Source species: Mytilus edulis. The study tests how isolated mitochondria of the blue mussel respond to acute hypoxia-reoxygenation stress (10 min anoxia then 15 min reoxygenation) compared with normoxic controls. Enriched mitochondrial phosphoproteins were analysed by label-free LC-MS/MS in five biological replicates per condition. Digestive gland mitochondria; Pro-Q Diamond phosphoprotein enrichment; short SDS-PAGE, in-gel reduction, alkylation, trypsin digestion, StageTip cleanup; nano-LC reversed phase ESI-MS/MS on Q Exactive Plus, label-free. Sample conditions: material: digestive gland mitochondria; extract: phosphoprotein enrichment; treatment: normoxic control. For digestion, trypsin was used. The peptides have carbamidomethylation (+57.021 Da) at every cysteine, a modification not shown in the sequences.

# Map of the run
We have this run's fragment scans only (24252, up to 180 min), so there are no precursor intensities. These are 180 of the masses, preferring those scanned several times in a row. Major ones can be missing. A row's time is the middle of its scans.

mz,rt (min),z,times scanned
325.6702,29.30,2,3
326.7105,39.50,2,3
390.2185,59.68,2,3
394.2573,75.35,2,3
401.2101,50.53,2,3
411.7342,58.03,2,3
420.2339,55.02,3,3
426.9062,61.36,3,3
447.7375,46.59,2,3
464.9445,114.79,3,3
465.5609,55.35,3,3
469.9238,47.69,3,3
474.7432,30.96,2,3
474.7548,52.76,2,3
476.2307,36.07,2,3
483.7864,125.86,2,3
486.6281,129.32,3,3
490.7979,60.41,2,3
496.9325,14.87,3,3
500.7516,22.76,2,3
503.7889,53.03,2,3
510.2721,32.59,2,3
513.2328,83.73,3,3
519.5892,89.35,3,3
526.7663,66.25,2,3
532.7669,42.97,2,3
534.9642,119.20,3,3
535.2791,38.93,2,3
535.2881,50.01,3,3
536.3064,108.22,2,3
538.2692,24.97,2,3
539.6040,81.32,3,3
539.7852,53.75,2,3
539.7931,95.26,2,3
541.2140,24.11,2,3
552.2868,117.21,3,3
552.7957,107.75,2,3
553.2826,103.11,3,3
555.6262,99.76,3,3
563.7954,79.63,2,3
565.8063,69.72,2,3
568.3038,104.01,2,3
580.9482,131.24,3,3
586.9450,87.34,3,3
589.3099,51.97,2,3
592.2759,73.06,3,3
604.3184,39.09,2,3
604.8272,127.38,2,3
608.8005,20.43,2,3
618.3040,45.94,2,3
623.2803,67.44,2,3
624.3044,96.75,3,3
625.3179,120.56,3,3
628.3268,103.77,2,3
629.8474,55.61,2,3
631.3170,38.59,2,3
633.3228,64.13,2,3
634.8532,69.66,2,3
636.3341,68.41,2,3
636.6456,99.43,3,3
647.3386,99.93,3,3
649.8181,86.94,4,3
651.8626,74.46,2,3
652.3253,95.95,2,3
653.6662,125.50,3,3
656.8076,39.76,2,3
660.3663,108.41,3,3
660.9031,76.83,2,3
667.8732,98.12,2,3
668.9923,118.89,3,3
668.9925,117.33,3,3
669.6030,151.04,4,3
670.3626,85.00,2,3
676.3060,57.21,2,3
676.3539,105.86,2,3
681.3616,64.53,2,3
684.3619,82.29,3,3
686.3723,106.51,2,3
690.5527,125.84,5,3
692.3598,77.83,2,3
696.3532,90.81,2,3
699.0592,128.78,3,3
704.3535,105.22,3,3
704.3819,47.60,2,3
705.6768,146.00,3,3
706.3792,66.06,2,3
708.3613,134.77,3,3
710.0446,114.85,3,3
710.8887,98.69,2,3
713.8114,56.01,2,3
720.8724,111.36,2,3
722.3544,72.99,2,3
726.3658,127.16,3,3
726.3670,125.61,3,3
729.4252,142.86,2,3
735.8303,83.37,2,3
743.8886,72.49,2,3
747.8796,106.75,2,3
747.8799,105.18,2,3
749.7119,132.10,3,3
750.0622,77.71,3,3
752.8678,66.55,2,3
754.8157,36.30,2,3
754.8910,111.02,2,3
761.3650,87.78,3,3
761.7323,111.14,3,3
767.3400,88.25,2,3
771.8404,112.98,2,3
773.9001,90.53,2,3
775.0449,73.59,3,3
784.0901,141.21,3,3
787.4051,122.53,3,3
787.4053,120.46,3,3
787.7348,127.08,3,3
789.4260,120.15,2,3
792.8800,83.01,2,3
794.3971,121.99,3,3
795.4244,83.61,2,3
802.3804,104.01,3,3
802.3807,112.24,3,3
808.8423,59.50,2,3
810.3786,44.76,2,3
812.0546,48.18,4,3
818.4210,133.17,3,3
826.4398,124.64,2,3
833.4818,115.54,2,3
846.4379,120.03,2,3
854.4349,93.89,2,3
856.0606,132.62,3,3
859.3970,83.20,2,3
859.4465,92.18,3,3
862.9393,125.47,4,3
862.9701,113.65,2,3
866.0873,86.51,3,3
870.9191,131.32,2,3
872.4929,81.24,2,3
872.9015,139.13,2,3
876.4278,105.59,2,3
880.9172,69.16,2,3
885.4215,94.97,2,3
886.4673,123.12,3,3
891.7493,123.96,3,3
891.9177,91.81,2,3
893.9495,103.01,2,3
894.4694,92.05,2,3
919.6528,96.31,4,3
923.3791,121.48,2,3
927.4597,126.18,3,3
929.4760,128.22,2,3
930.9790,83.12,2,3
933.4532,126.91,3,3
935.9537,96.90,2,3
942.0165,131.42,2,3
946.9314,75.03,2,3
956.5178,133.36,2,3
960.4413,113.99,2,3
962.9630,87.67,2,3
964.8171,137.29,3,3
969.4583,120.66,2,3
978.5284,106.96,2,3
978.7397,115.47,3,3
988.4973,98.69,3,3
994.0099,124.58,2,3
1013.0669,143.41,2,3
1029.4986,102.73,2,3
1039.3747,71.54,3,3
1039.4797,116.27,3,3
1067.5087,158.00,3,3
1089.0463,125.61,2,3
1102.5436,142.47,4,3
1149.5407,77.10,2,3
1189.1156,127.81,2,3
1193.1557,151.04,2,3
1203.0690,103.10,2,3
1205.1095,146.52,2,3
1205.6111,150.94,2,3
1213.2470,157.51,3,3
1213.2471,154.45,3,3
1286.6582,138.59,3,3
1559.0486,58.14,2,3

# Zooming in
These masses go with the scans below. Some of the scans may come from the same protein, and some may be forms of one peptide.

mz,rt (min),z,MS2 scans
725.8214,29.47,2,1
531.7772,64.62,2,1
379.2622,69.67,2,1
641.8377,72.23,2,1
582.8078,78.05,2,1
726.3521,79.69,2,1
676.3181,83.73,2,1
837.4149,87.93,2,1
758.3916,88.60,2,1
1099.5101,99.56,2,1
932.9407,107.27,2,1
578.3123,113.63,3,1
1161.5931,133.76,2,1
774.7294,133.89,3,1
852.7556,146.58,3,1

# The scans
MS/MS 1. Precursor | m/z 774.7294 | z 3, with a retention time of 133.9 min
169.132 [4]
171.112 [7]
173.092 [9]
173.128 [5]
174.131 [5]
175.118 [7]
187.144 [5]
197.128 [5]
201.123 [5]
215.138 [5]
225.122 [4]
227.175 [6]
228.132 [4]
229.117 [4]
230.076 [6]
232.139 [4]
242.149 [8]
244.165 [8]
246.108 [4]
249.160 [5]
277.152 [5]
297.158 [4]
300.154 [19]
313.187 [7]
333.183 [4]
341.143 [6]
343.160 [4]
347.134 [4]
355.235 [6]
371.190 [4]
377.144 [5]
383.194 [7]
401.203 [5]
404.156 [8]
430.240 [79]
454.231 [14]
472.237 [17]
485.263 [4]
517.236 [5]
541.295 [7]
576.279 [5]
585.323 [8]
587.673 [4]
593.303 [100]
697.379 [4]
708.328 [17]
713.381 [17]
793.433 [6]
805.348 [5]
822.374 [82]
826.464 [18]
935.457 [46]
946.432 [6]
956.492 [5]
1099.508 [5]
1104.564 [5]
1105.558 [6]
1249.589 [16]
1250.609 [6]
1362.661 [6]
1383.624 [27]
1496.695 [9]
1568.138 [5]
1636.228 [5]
Peptide call: TALDAIQILGGNGYINDYPTGR - 99%
Peak labels: y1 +R at 175.118 | y2 +G at 232.139 | y3 +T at 333.183 | y4 +P at 430.240 | y5 +Y at 593.303 | y5^2 at 297.158 | y6 +D at 708.328 | y7 +N at 822.374 | y8 +I at 935.457 | y13 at 1383.624 | y14 +L at 1496.695 | b2 +TA at 173.092 | b4 +LD at 401.203 | b5 +A at 472.237 | b6 +I at 585.323 | b7 +Q at 713.381 | b8 +I at 826.464 | y5-17 at 576.279 | y7-17 at 805.348 | b4-18 at 383.194 | b5-18 at 454.231 | LG internal at 171.112 | LD-28 internal at 201.123 | IL internal at 227.175 | IN internal at 228.132 | LD internal at 229.117 | ND internal at 230.076 | IQ internal at 242.149 | YI-28 internal at 249.160 | YI internal at 277.152 | ALD internal at 300.154 | AIQ internal at 313.187 | IND internal at 343.160 | IQI internal at 355.235 | ALDA internal at 371.190

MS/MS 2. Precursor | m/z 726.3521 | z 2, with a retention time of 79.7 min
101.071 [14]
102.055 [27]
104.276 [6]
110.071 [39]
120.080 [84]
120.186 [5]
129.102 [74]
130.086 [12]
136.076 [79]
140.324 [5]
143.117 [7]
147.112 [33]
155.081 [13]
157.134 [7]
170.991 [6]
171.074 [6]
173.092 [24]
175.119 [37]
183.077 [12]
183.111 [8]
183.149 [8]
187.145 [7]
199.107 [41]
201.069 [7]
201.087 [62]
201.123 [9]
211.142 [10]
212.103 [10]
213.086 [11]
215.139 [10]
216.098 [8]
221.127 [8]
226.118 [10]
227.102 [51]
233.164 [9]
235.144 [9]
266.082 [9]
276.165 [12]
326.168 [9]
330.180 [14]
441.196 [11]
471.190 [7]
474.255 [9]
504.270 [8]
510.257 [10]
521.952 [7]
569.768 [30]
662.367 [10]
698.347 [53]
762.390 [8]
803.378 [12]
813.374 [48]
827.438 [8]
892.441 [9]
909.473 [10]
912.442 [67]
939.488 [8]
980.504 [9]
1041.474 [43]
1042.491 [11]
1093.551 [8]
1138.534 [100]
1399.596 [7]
Peptide call: EALPEVDSTTSFR - 99%
Peak labels: y1 +R at 175.119 | y6 at 698.347 | y7 +D at 813.374 | y8 +V at 912.442 | y9 +E at 1041.474 | y10 +P at 1138.534 | y10^2 at 569.768 | b2 +EA at 201.087 | b2-18 at 183.077 | a1 at 102.055 | a2 at 173.092 | LP-28 internal at 183.149 | PE-28 internal at 199.107 | LP internal at 211.142 | PE internal at 227.102 | PEVD internal at 441.196 | F immonium at 120.080

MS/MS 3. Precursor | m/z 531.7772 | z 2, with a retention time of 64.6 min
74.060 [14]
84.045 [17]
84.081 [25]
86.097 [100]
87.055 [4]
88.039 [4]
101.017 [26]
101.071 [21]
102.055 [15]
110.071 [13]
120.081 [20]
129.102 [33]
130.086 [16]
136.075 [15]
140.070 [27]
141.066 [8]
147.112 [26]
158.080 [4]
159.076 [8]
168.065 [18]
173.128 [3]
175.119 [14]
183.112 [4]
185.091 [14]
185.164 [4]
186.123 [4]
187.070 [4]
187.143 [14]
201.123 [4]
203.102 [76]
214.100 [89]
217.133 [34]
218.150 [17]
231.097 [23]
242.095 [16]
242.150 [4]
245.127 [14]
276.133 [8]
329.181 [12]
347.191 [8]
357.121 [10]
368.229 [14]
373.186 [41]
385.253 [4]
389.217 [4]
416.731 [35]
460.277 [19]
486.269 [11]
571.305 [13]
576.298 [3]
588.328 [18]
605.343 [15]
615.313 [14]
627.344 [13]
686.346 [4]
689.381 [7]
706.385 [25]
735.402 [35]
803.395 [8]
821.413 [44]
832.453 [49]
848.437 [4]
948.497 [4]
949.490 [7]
Peptide call: TEPFQLEAK - 99%
Peak labels: y1 +K at 147.112 | y2 +A at 218.150 | y3 +E at 347.191 | y4 +L at 460.277 | y5 +Q at 588.328 | y6 +F at 735.402 | y7 +P at 832.453 | y7^2 at 416.731 | b2 +TE at 231.097 | y1-18 at 129.102 | y1-17 at 130.086 | y2-17 at 201.123 | y3-18 at 329.181 | y5-17 at 571.305 | a1 at 74.060 | a2 at 203.102 | PF-28 internal at 217.133 | QL internal at 242.150 | PF internal at 245.127 | FQ internal at 276.133 | PFQ internal at 373.186 | FQL internal at 389.217 | PFQL internal at 486.269 | PFQLE internal at 615.313 | PFQLEA internal at 686.346 | E-18 immonium at 84.045 | K-17 immonium at 84.081 | L/I immonium at 86.097 | Q immonium at 101.071 | E immonium at 102.055 | F immonium at 120.081

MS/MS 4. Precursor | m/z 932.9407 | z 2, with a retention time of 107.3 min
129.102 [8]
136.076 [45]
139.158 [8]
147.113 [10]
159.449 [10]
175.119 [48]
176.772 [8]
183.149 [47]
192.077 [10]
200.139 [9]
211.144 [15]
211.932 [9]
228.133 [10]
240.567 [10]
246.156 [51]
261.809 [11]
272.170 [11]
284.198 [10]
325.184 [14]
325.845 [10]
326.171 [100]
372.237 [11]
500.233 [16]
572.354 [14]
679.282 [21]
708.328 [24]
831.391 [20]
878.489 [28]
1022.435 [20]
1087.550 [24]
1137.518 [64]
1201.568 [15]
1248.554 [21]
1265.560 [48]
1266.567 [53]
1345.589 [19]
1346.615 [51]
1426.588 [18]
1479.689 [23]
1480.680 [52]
Peptide call: SSPIDVQSLNDEFADAR at M+1 - 90%
Peak labels: y1 +R at 175.119 | y2 +A at 246.156 | y6 at 708.328 | y10 at 1137.518 | y11 +Q at 1265.560 | y13 +DV at 1479.689 | b5 at 500.233 | y11-17 at 1248.554 | y12-18 at 1346.615 | PID internal at 326.171 | y11+i at 1266.567 | y13+i at 1480.680

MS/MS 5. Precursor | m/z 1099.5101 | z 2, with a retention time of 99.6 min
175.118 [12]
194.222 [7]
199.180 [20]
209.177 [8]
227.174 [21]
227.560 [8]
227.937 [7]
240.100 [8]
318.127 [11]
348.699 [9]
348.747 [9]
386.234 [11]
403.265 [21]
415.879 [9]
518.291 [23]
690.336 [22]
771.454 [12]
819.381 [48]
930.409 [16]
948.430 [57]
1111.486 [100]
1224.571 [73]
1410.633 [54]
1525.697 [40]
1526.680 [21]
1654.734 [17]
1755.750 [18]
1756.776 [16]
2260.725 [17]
Peptide call: LLSETEDWLYEEGDDQKK - 99%
Peak labels: y3 +QKK at 403.265 | y4 +D at 518.291 | y6 +GD at 690.336 | y7 +E at 819.381 | y8 +E at 948.430 | y9 +Y at 1111.486 | y10 +L at 1224.571 | y11 +W at 1410.633 | y12 +D at 1525.697 | y13 +E at 1654.734 | y14 +T at 1755.750 | b2 +LL at 227.174 | y3-17 at 386.234 | y8-18 at 930.409 | a2 at 199.180 | SET internal at 318.127

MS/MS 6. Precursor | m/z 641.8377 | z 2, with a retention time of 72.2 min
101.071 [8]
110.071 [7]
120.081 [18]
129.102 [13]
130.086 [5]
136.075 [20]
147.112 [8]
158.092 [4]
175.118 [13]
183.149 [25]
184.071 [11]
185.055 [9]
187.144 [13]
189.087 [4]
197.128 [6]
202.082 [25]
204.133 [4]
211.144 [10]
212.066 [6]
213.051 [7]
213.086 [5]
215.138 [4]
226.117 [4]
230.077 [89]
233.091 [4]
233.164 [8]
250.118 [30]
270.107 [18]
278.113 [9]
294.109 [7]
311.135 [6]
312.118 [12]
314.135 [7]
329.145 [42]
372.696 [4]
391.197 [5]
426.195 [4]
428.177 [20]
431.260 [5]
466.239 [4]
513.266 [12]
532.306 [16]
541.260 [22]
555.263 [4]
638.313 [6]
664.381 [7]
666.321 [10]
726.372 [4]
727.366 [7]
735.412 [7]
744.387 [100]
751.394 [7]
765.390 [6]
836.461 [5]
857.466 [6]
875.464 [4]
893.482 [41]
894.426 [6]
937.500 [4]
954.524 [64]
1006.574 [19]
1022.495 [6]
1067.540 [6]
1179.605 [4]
Peptide call: NDVPIPDTNIGK - 99%
Peak labels: y1 +K at 147.112 | y2 +G at 204.133 | y4 +NI at 431.260 | y5 +T at 532.306 | y7 +PD at 744.387 | y7^2 at 372.696 | y8 +I at 857.466 | y9 +P at 954.524 | b2 +ND at 230.077 | b3 +V at 329.145 | b4 +P at 426.195 | y1-18 at 129.102 | y1-17 at 130.086 | y7-18 at 726.372 | y7-17 at 727.366 | y9-17 at 937.500 | b2-18 at 212.066 | b2-17 at 213.051 | b3-18 at 311.135 | b3-17 at 312.118 | a2 at 202.082 | PI-28 internal at 183.149 | VP internal at 197.128 | PI internal at 211.144 | PD internal at 213.086 | PDT internal at 314.135 | PDTN internal at 428.177 | PDTNI internal at 541.260 | PIPDTN internal at 638.313

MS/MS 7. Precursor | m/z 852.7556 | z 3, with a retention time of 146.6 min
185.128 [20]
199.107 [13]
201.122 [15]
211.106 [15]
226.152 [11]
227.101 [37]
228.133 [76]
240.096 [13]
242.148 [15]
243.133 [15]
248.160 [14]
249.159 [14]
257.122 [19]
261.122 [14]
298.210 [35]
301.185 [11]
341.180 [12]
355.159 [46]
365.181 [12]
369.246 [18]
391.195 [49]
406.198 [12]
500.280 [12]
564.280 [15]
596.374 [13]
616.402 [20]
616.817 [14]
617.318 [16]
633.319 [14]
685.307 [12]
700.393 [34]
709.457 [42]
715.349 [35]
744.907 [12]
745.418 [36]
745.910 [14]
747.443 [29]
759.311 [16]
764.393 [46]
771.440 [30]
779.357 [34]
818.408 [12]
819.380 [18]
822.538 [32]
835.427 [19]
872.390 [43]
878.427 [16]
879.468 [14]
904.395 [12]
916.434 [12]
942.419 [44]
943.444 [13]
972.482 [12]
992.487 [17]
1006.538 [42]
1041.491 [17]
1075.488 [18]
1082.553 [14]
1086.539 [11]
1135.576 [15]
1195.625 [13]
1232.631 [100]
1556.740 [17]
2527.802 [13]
Peptide call: VQYLEGEQQFTPEQMMAALLTK at M+1 - 99%
Peak labels: y2 +TK at 248.160 | y6 at 616.402 | y7 +M at 747.443 | y9 +QM at 1006.538 | y10 +E at 1135.576 | y11 +P at 1232.631 | y11^2 at 616.817 | b2 +VQ at 228.133 | b3 +Y at 391.195 | b5 +LE at 633.319 | b7 +GE at 819.380 | b9 +QQ at 1075.488 | b2-17 at 211.106 | ALL internal at 298.210 | PEQ internal at 355.159 | AALL internal at 369.246 | YLE internal at 406.198 | y11^2+i at 617.318

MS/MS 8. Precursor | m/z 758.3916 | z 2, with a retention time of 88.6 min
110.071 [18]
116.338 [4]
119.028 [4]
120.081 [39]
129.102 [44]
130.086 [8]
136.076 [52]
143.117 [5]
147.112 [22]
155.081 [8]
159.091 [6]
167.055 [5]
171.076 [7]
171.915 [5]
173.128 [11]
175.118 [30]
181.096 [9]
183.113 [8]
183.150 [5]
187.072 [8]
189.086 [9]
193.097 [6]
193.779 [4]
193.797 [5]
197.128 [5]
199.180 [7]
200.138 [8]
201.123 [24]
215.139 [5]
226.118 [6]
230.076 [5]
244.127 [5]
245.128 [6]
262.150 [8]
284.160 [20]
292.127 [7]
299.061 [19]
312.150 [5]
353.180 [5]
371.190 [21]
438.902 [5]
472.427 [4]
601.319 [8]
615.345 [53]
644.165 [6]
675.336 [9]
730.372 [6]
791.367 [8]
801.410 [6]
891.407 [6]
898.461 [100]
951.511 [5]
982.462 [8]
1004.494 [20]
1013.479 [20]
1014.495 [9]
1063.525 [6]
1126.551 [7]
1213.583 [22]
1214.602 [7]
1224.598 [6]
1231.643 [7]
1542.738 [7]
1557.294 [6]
Peptide call: STISLDPADTPLER at M+1 - 99%
Peak labels: y1 +R at 175.118 | y5 at 615.345 | y6 +D at 730.372 | y7 +A at 801.410 | y8 +P at 898.461 | y9 +D at 1013.479 | b2 +ST at 189.086 | b2-18 at 171.076 | b3-18 at 284.160 | b4-18 at 371.190

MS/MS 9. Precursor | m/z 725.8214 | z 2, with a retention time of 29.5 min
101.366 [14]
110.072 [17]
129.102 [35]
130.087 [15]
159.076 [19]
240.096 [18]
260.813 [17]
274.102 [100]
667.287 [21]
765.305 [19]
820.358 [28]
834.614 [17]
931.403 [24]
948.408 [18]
Peptide call: SADVEQATDEQEK at M+1 - 90%
Peak labels: y7 at 820.358 | y8 +Q at 948.408 | b2 +SA at 159.076 | b3 +D at 274.102 | y1-18 at 129.102 | y1-17 at 130.087 | y8-17 at 931.403

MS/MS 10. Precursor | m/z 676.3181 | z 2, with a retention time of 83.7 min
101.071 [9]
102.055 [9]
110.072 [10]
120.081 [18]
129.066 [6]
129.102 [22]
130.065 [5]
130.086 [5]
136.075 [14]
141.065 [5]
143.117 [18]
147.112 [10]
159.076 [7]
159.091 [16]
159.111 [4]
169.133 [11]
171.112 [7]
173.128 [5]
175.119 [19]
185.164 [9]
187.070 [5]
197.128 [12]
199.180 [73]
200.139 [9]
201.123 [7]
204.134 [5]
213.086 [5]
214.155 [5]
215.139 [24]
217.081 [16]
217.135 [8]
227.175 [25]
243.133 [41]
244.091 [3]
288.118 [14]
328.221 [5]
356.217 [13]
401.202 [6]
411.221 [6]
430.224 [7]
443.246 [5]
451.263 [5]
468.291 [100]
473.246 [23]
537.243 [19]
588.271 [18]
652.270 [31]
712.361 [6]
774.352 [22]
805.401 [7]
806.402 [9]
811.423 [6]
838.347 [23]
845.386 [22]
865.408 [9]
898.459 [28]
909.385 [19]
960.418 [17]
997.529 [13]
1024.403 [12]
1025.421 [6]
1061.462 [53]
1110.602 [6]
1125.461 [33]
Peptide call: LITDAWDSM[Oxidation]QR - 99%
Peak labels: y1 +R at 175.119 | y4 +SM[Oxidation]Q at 537.243 | y5 +D at 652.270 | y6 +W at 838.347 | y7 +A at 909.385 | y8 +D at 1024.403 | y9 +T at 1125.461 | b2 +LI at 227.175 | b3 +T at 328.221 | b4 +D at 443.246 | y4-64 at 473.246 | y5-64 at 588.271 | y6-64 at 774.352 | y7-64 at 845.386 | y8-64 at 960.418 | y9-64 at 1061.462 | a2 at 199.180 | TDA internal at 288.118 | ITDA internal at 401.202 | Q immonium at 101.071 | W immonium at 159.091

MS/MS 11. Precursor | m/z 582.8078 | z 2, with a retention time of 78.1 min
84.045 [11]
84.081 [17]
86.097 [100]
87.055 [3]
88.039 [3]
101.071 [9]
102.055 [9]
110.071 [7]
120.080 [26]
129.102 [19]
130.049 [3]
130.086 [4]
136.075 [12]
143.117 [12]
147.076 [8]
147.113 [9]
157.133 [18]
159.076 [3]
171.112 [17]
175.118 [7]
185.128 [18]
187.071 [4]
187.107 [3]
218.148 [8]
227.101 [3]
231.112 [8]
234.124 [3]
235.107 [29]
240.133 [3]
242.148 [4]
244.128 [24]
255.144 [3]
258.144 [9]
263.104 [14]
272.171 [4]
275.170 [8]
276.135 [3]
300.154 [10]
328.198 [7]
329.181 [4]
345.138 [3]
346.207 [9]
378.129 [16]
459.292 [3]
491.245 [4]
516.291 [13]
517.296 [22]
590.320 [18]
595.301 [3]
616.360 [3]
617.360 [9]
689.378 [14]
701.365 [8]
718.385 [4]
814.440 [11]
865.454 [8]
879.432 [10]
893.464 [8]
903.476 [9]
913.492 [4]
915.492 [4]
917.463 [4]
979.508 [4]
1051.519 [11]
Peptide call: IGEFQMIQAK - 99%
Peak labels: y1 +K at 147.113 | y2 +A at 218.148 | y3 +Q at 346.207 | y4 +I at 459.292 | y6 +QM at 718.385 | y7 +F at 865.454 | y9 +GE at 1051.519 | b2 +IG at 171.112 | b3 +E at 300.154 | y1-18 at 129.102 | y1-17 at 130.086 | y3-18 at 328.198 | y3-17 at 329.181 | y6-17 at 701.365 | a2 at 143.117 | E-18 immonium at 84.045 | K-17 immonium at 84.081 | L/I immonium at 86.097 | Q immonium at 101.071 | E immonium at 102.055 | F immonium at 120.080
Another precursor seems to contribute: DFDVVVSEQK [z=2] - b2 at 263.104 | y2 at 275.170 | b3 at 378.129 | y4 at 491.245 | y6 at 689.378 | y8 at 903.476

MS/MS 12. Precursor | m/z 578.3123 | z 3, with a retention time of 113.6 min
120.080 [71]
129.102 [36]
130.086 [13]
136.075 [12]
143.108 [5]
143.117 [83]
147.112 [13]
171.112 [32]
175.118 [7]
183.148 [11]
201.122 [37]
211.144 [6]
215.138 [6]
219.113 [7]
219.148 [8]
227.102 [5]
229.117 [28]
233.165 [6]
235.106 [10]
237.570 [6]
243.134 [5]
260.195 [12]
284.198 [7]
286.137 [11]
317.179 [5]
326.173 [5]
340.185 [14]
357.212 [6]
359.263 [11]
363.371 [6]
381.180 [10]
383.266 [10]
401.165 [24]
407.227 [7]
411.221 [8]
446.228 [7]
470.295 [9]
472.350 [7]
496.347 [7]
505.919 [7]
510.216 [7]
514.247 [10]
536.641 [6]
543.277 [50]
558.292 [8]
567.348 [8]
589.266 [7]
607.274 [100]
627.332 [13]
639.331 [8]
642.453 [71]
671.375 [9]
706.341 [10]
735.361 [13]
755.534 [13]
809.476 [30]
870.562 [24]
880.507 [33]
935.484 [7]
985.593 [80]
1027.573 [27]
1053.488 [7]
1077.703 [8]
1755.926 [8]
Peptide call: KIDLPIEAFVPEM[Oxidation]SK - 99%
Peak labels: y1 +K at 147.112 | y3 +M[Oxidation]S at 381.180 | y4 +E at 510.216 | y5 +P at 607.274 | y6 +V at 706.341 | y9 +EAF at 1053.488 | b3 +KID at 357.212 | b4 +L at 470.295 | b5 +P at 567.348 | b7 +IE at 809.476 | b8 +A at 880.507 | b9 +F at 1027.573 | y1-18 at 129.102 | y1-17 at 130.086 | y3-64 at 317.179 | y5-64 at 543.277 | y5-18 at 589.266 | b3-17 at 340.185 | PIEA internal at 411.221 | PIEAF internal at 558.292 | F immonium at 120.080

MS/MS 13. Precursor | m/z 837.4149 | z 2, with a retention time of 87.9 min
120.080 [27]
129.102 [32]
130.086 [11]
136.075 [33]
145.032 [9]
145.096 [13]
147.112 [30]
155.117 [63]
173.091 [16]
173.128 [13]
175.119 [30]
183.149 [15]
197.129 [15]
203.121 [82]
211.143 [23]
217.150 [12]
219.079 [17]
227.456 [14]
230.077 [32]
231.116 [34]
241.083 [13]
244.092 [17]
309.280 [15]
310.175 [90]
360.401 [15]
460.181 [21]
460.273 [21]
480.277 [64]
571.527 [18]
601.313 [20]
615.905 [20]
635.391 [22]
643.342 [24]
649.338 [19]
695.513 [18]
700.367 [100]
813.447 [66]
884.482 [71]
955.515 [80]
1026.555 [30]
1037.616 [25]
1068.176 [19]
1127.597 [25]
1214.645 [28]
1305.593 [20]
Peptide call: VMNDSTAAALGYGIYK - 99%
Peak labels: y1 +K at 147.112 | y2 +Y at 310.175 | y4 +GI at 480.277 | y5 +Y at 643.342 | y6 +G at 700.367 | y7 +L at 813.447 | y8 +A at 884.482 | y9 +A at 955.515 | y10 +A at 1026.555 | y11 +T at 1127.597 | y12 +S at 1214.645 | b2 +VM at 231.116 | b4 +ND at 460.181 | y1-18 at 129.102 | y1-17 at 130.086 | a2 at 203.121 | TA-28 internal at 145.096 | TA internal at 173.091 | ND internal at 230.077 | Y immonium at 136.075

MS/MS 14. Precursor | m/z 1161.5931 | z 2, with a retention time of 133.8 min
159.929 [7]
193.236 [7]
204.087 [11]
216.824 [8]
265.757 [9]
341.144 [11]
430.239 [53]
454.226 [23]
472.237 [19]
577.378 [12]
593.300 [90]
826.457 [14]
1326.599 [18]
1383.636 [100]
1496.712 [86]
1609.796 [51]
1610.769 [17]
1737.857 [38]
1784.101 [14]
Same neutral mass as scan 1, in a different charge state and at about the same time. Recurring here: that scan's b5, b8, y4, y5, y13 and y14.
Peptide call: TALDAIQILGGNGYINDYPTGR - 90%
Peak labels: y4 at 430.239 | y5 +Y at 593.300 | y12 at 1326.599 | y13 +G at 1383.636 | y14 +L at 1496.712 | y15 +I at 1609.796 | y16 +Q at 1737.857 | b5 at 472.237 | b8 +IQI at 826.457 | b5-18 at 454.226

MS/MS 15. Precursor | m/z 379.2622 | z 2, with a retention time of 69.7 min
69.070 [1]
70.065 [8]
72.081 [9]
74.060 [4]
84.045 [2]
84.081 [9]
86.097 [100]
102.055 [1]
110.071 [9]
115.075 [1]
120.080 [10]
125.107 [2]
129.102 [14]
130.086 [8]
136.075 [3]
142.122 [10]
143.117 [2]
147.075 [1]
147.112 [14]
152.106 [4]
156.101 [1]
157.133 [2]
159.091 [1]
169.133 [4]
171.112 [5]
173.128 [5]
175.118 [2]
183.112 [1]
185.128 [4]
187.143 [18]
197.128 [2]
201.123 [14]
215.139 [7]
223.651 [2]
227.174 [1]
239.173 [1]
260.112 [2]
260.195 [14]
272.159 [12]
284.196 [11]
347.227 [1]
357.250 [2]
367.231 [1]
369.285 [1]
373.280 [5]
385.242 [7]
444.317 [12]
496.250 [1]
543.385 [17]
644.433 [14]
Peptide call: LTVALLK - 95%
Peak labels: y1 +K at 147.112 | y2 +L at 260.195 | y3 +L at 373.280 | y4 +A at 444.317 | y5 +V at 543.385 | y6 +T at 644.433 | b2 +LT at 215.139 | b4 +VA at 385.242 | y1-18 at 129.102 | y1-17 at 130.086 | b2-18 at 197.128 | b4-18 at 367.231 | a2 at 187.143 | a4 at 357.250 | VA-28 internal at 143.117 | AL-28 internal at 157.133 | VA internal at 171.112 | TV-28 internal at 173.128 | TV-18 internal at 183.112 | AL internal at 185.128 | TV internal at 201.123 | LL internal at 227.174 | TVA internal at 272.159 | VAL internal at 284.196 | V immonium at 72.081 | T immonium at 74.060 | K-17 immonium at 84.081 | L/I immonium at 86.097

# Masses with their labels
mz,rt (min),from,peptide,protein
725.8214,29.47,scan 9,SADVEQATDEQEK at M+1,GRIN (A0A8S3TM85)
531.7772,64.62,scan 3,TEPFQLEAK,HSPA4 (A0A8S3UTD7)
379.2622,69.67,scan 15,LTVALLK,GRIN (A0A8S3TM85)
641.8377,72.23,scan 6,NDVPIPDTNIGK,HSPA4 (A0A8S3UTD7)
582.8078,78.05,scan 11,IGEFQMIQAK,"Isovaleryl-CoA dehydrogenase, mitochondrial (A0A8S3V1L6)"
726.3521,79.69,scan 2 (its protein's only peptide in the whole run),EALPEVDSTTSFR,PITPNM (A0A8S3PXR3) (rests on one peptide)
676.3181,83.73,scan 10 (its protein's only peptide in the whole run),LITDAWDSM[Oxidation]QR,TSPAN18 (A0A8S3RKJ6) (rests on one peptide)
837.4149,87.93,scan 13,VMNDSTAAALGYGIYK,HSPA4 (A0A8S3UTD7)
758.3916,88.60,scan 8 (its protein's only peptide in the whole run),STISLDPADTPLER at M+1,PITPNM (A0A8S3PXR3) (rests on one peptide)
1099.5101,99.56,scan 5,LLSETEDWLYEEGDDQKK,HSPA4 (A0A8S3UTD7)
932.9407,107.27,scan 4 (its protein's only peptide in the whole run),SSPIDVQSLNDEFADAR at M+1,PITPNM (A0A8S3PXR3) (rests on one peptide)
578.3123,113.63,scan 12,KIDLPIEAFVPEM[Oxidation]SK,HSPA4 (A0A8S3UTD7)
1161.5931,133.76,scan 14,TALDAIQILGGNGYINDYPTGR,"Isovaleryl-CoA dehydrogenase, mitochondrial (A0A8S3V1L6)"
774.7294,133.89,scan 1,TALDAIQILGGNGYINDYPTGR,"Isovaleryl-CoA dehydrogenase, mitochondrial (A0A8S3V1L6)"
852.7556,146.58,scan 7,VQYLEGEQQFTPEQMMAALLTK at M+1,HSPA4 (A0A8S3UTD7)

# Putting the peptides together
- Scans 1, 11 and 14: 2 peptides of Isovaleryl-CoA dehydrogenase, mitochondrial (MEDL_60500, A0A8S3V1L6). These scans cover residues 338-347 and 393-414 of its 433 residues.
- Scans 2, 4 and 8: 3 peptides of PITPNM (MEDL_4250, A0A8S3PXR3). These scans cover residues 168-198 and 400-412 of its 898 residues.
- Scans 3, 5, 6, 7, 12 and 13: 6 peptides of HSPA4 (MEDL_61078, A0A8S3UTD7). These scans cover residues 118-139, 185-200, 439-447, 452-463, 588-602 and 662-679 of its 712 residues.
- Scans 9 and 15: 2 peptides of GRIN (MEDL_47377, A0A8S3TM85). These scans cover residues 337-343 and 437-449 of its 462 residues.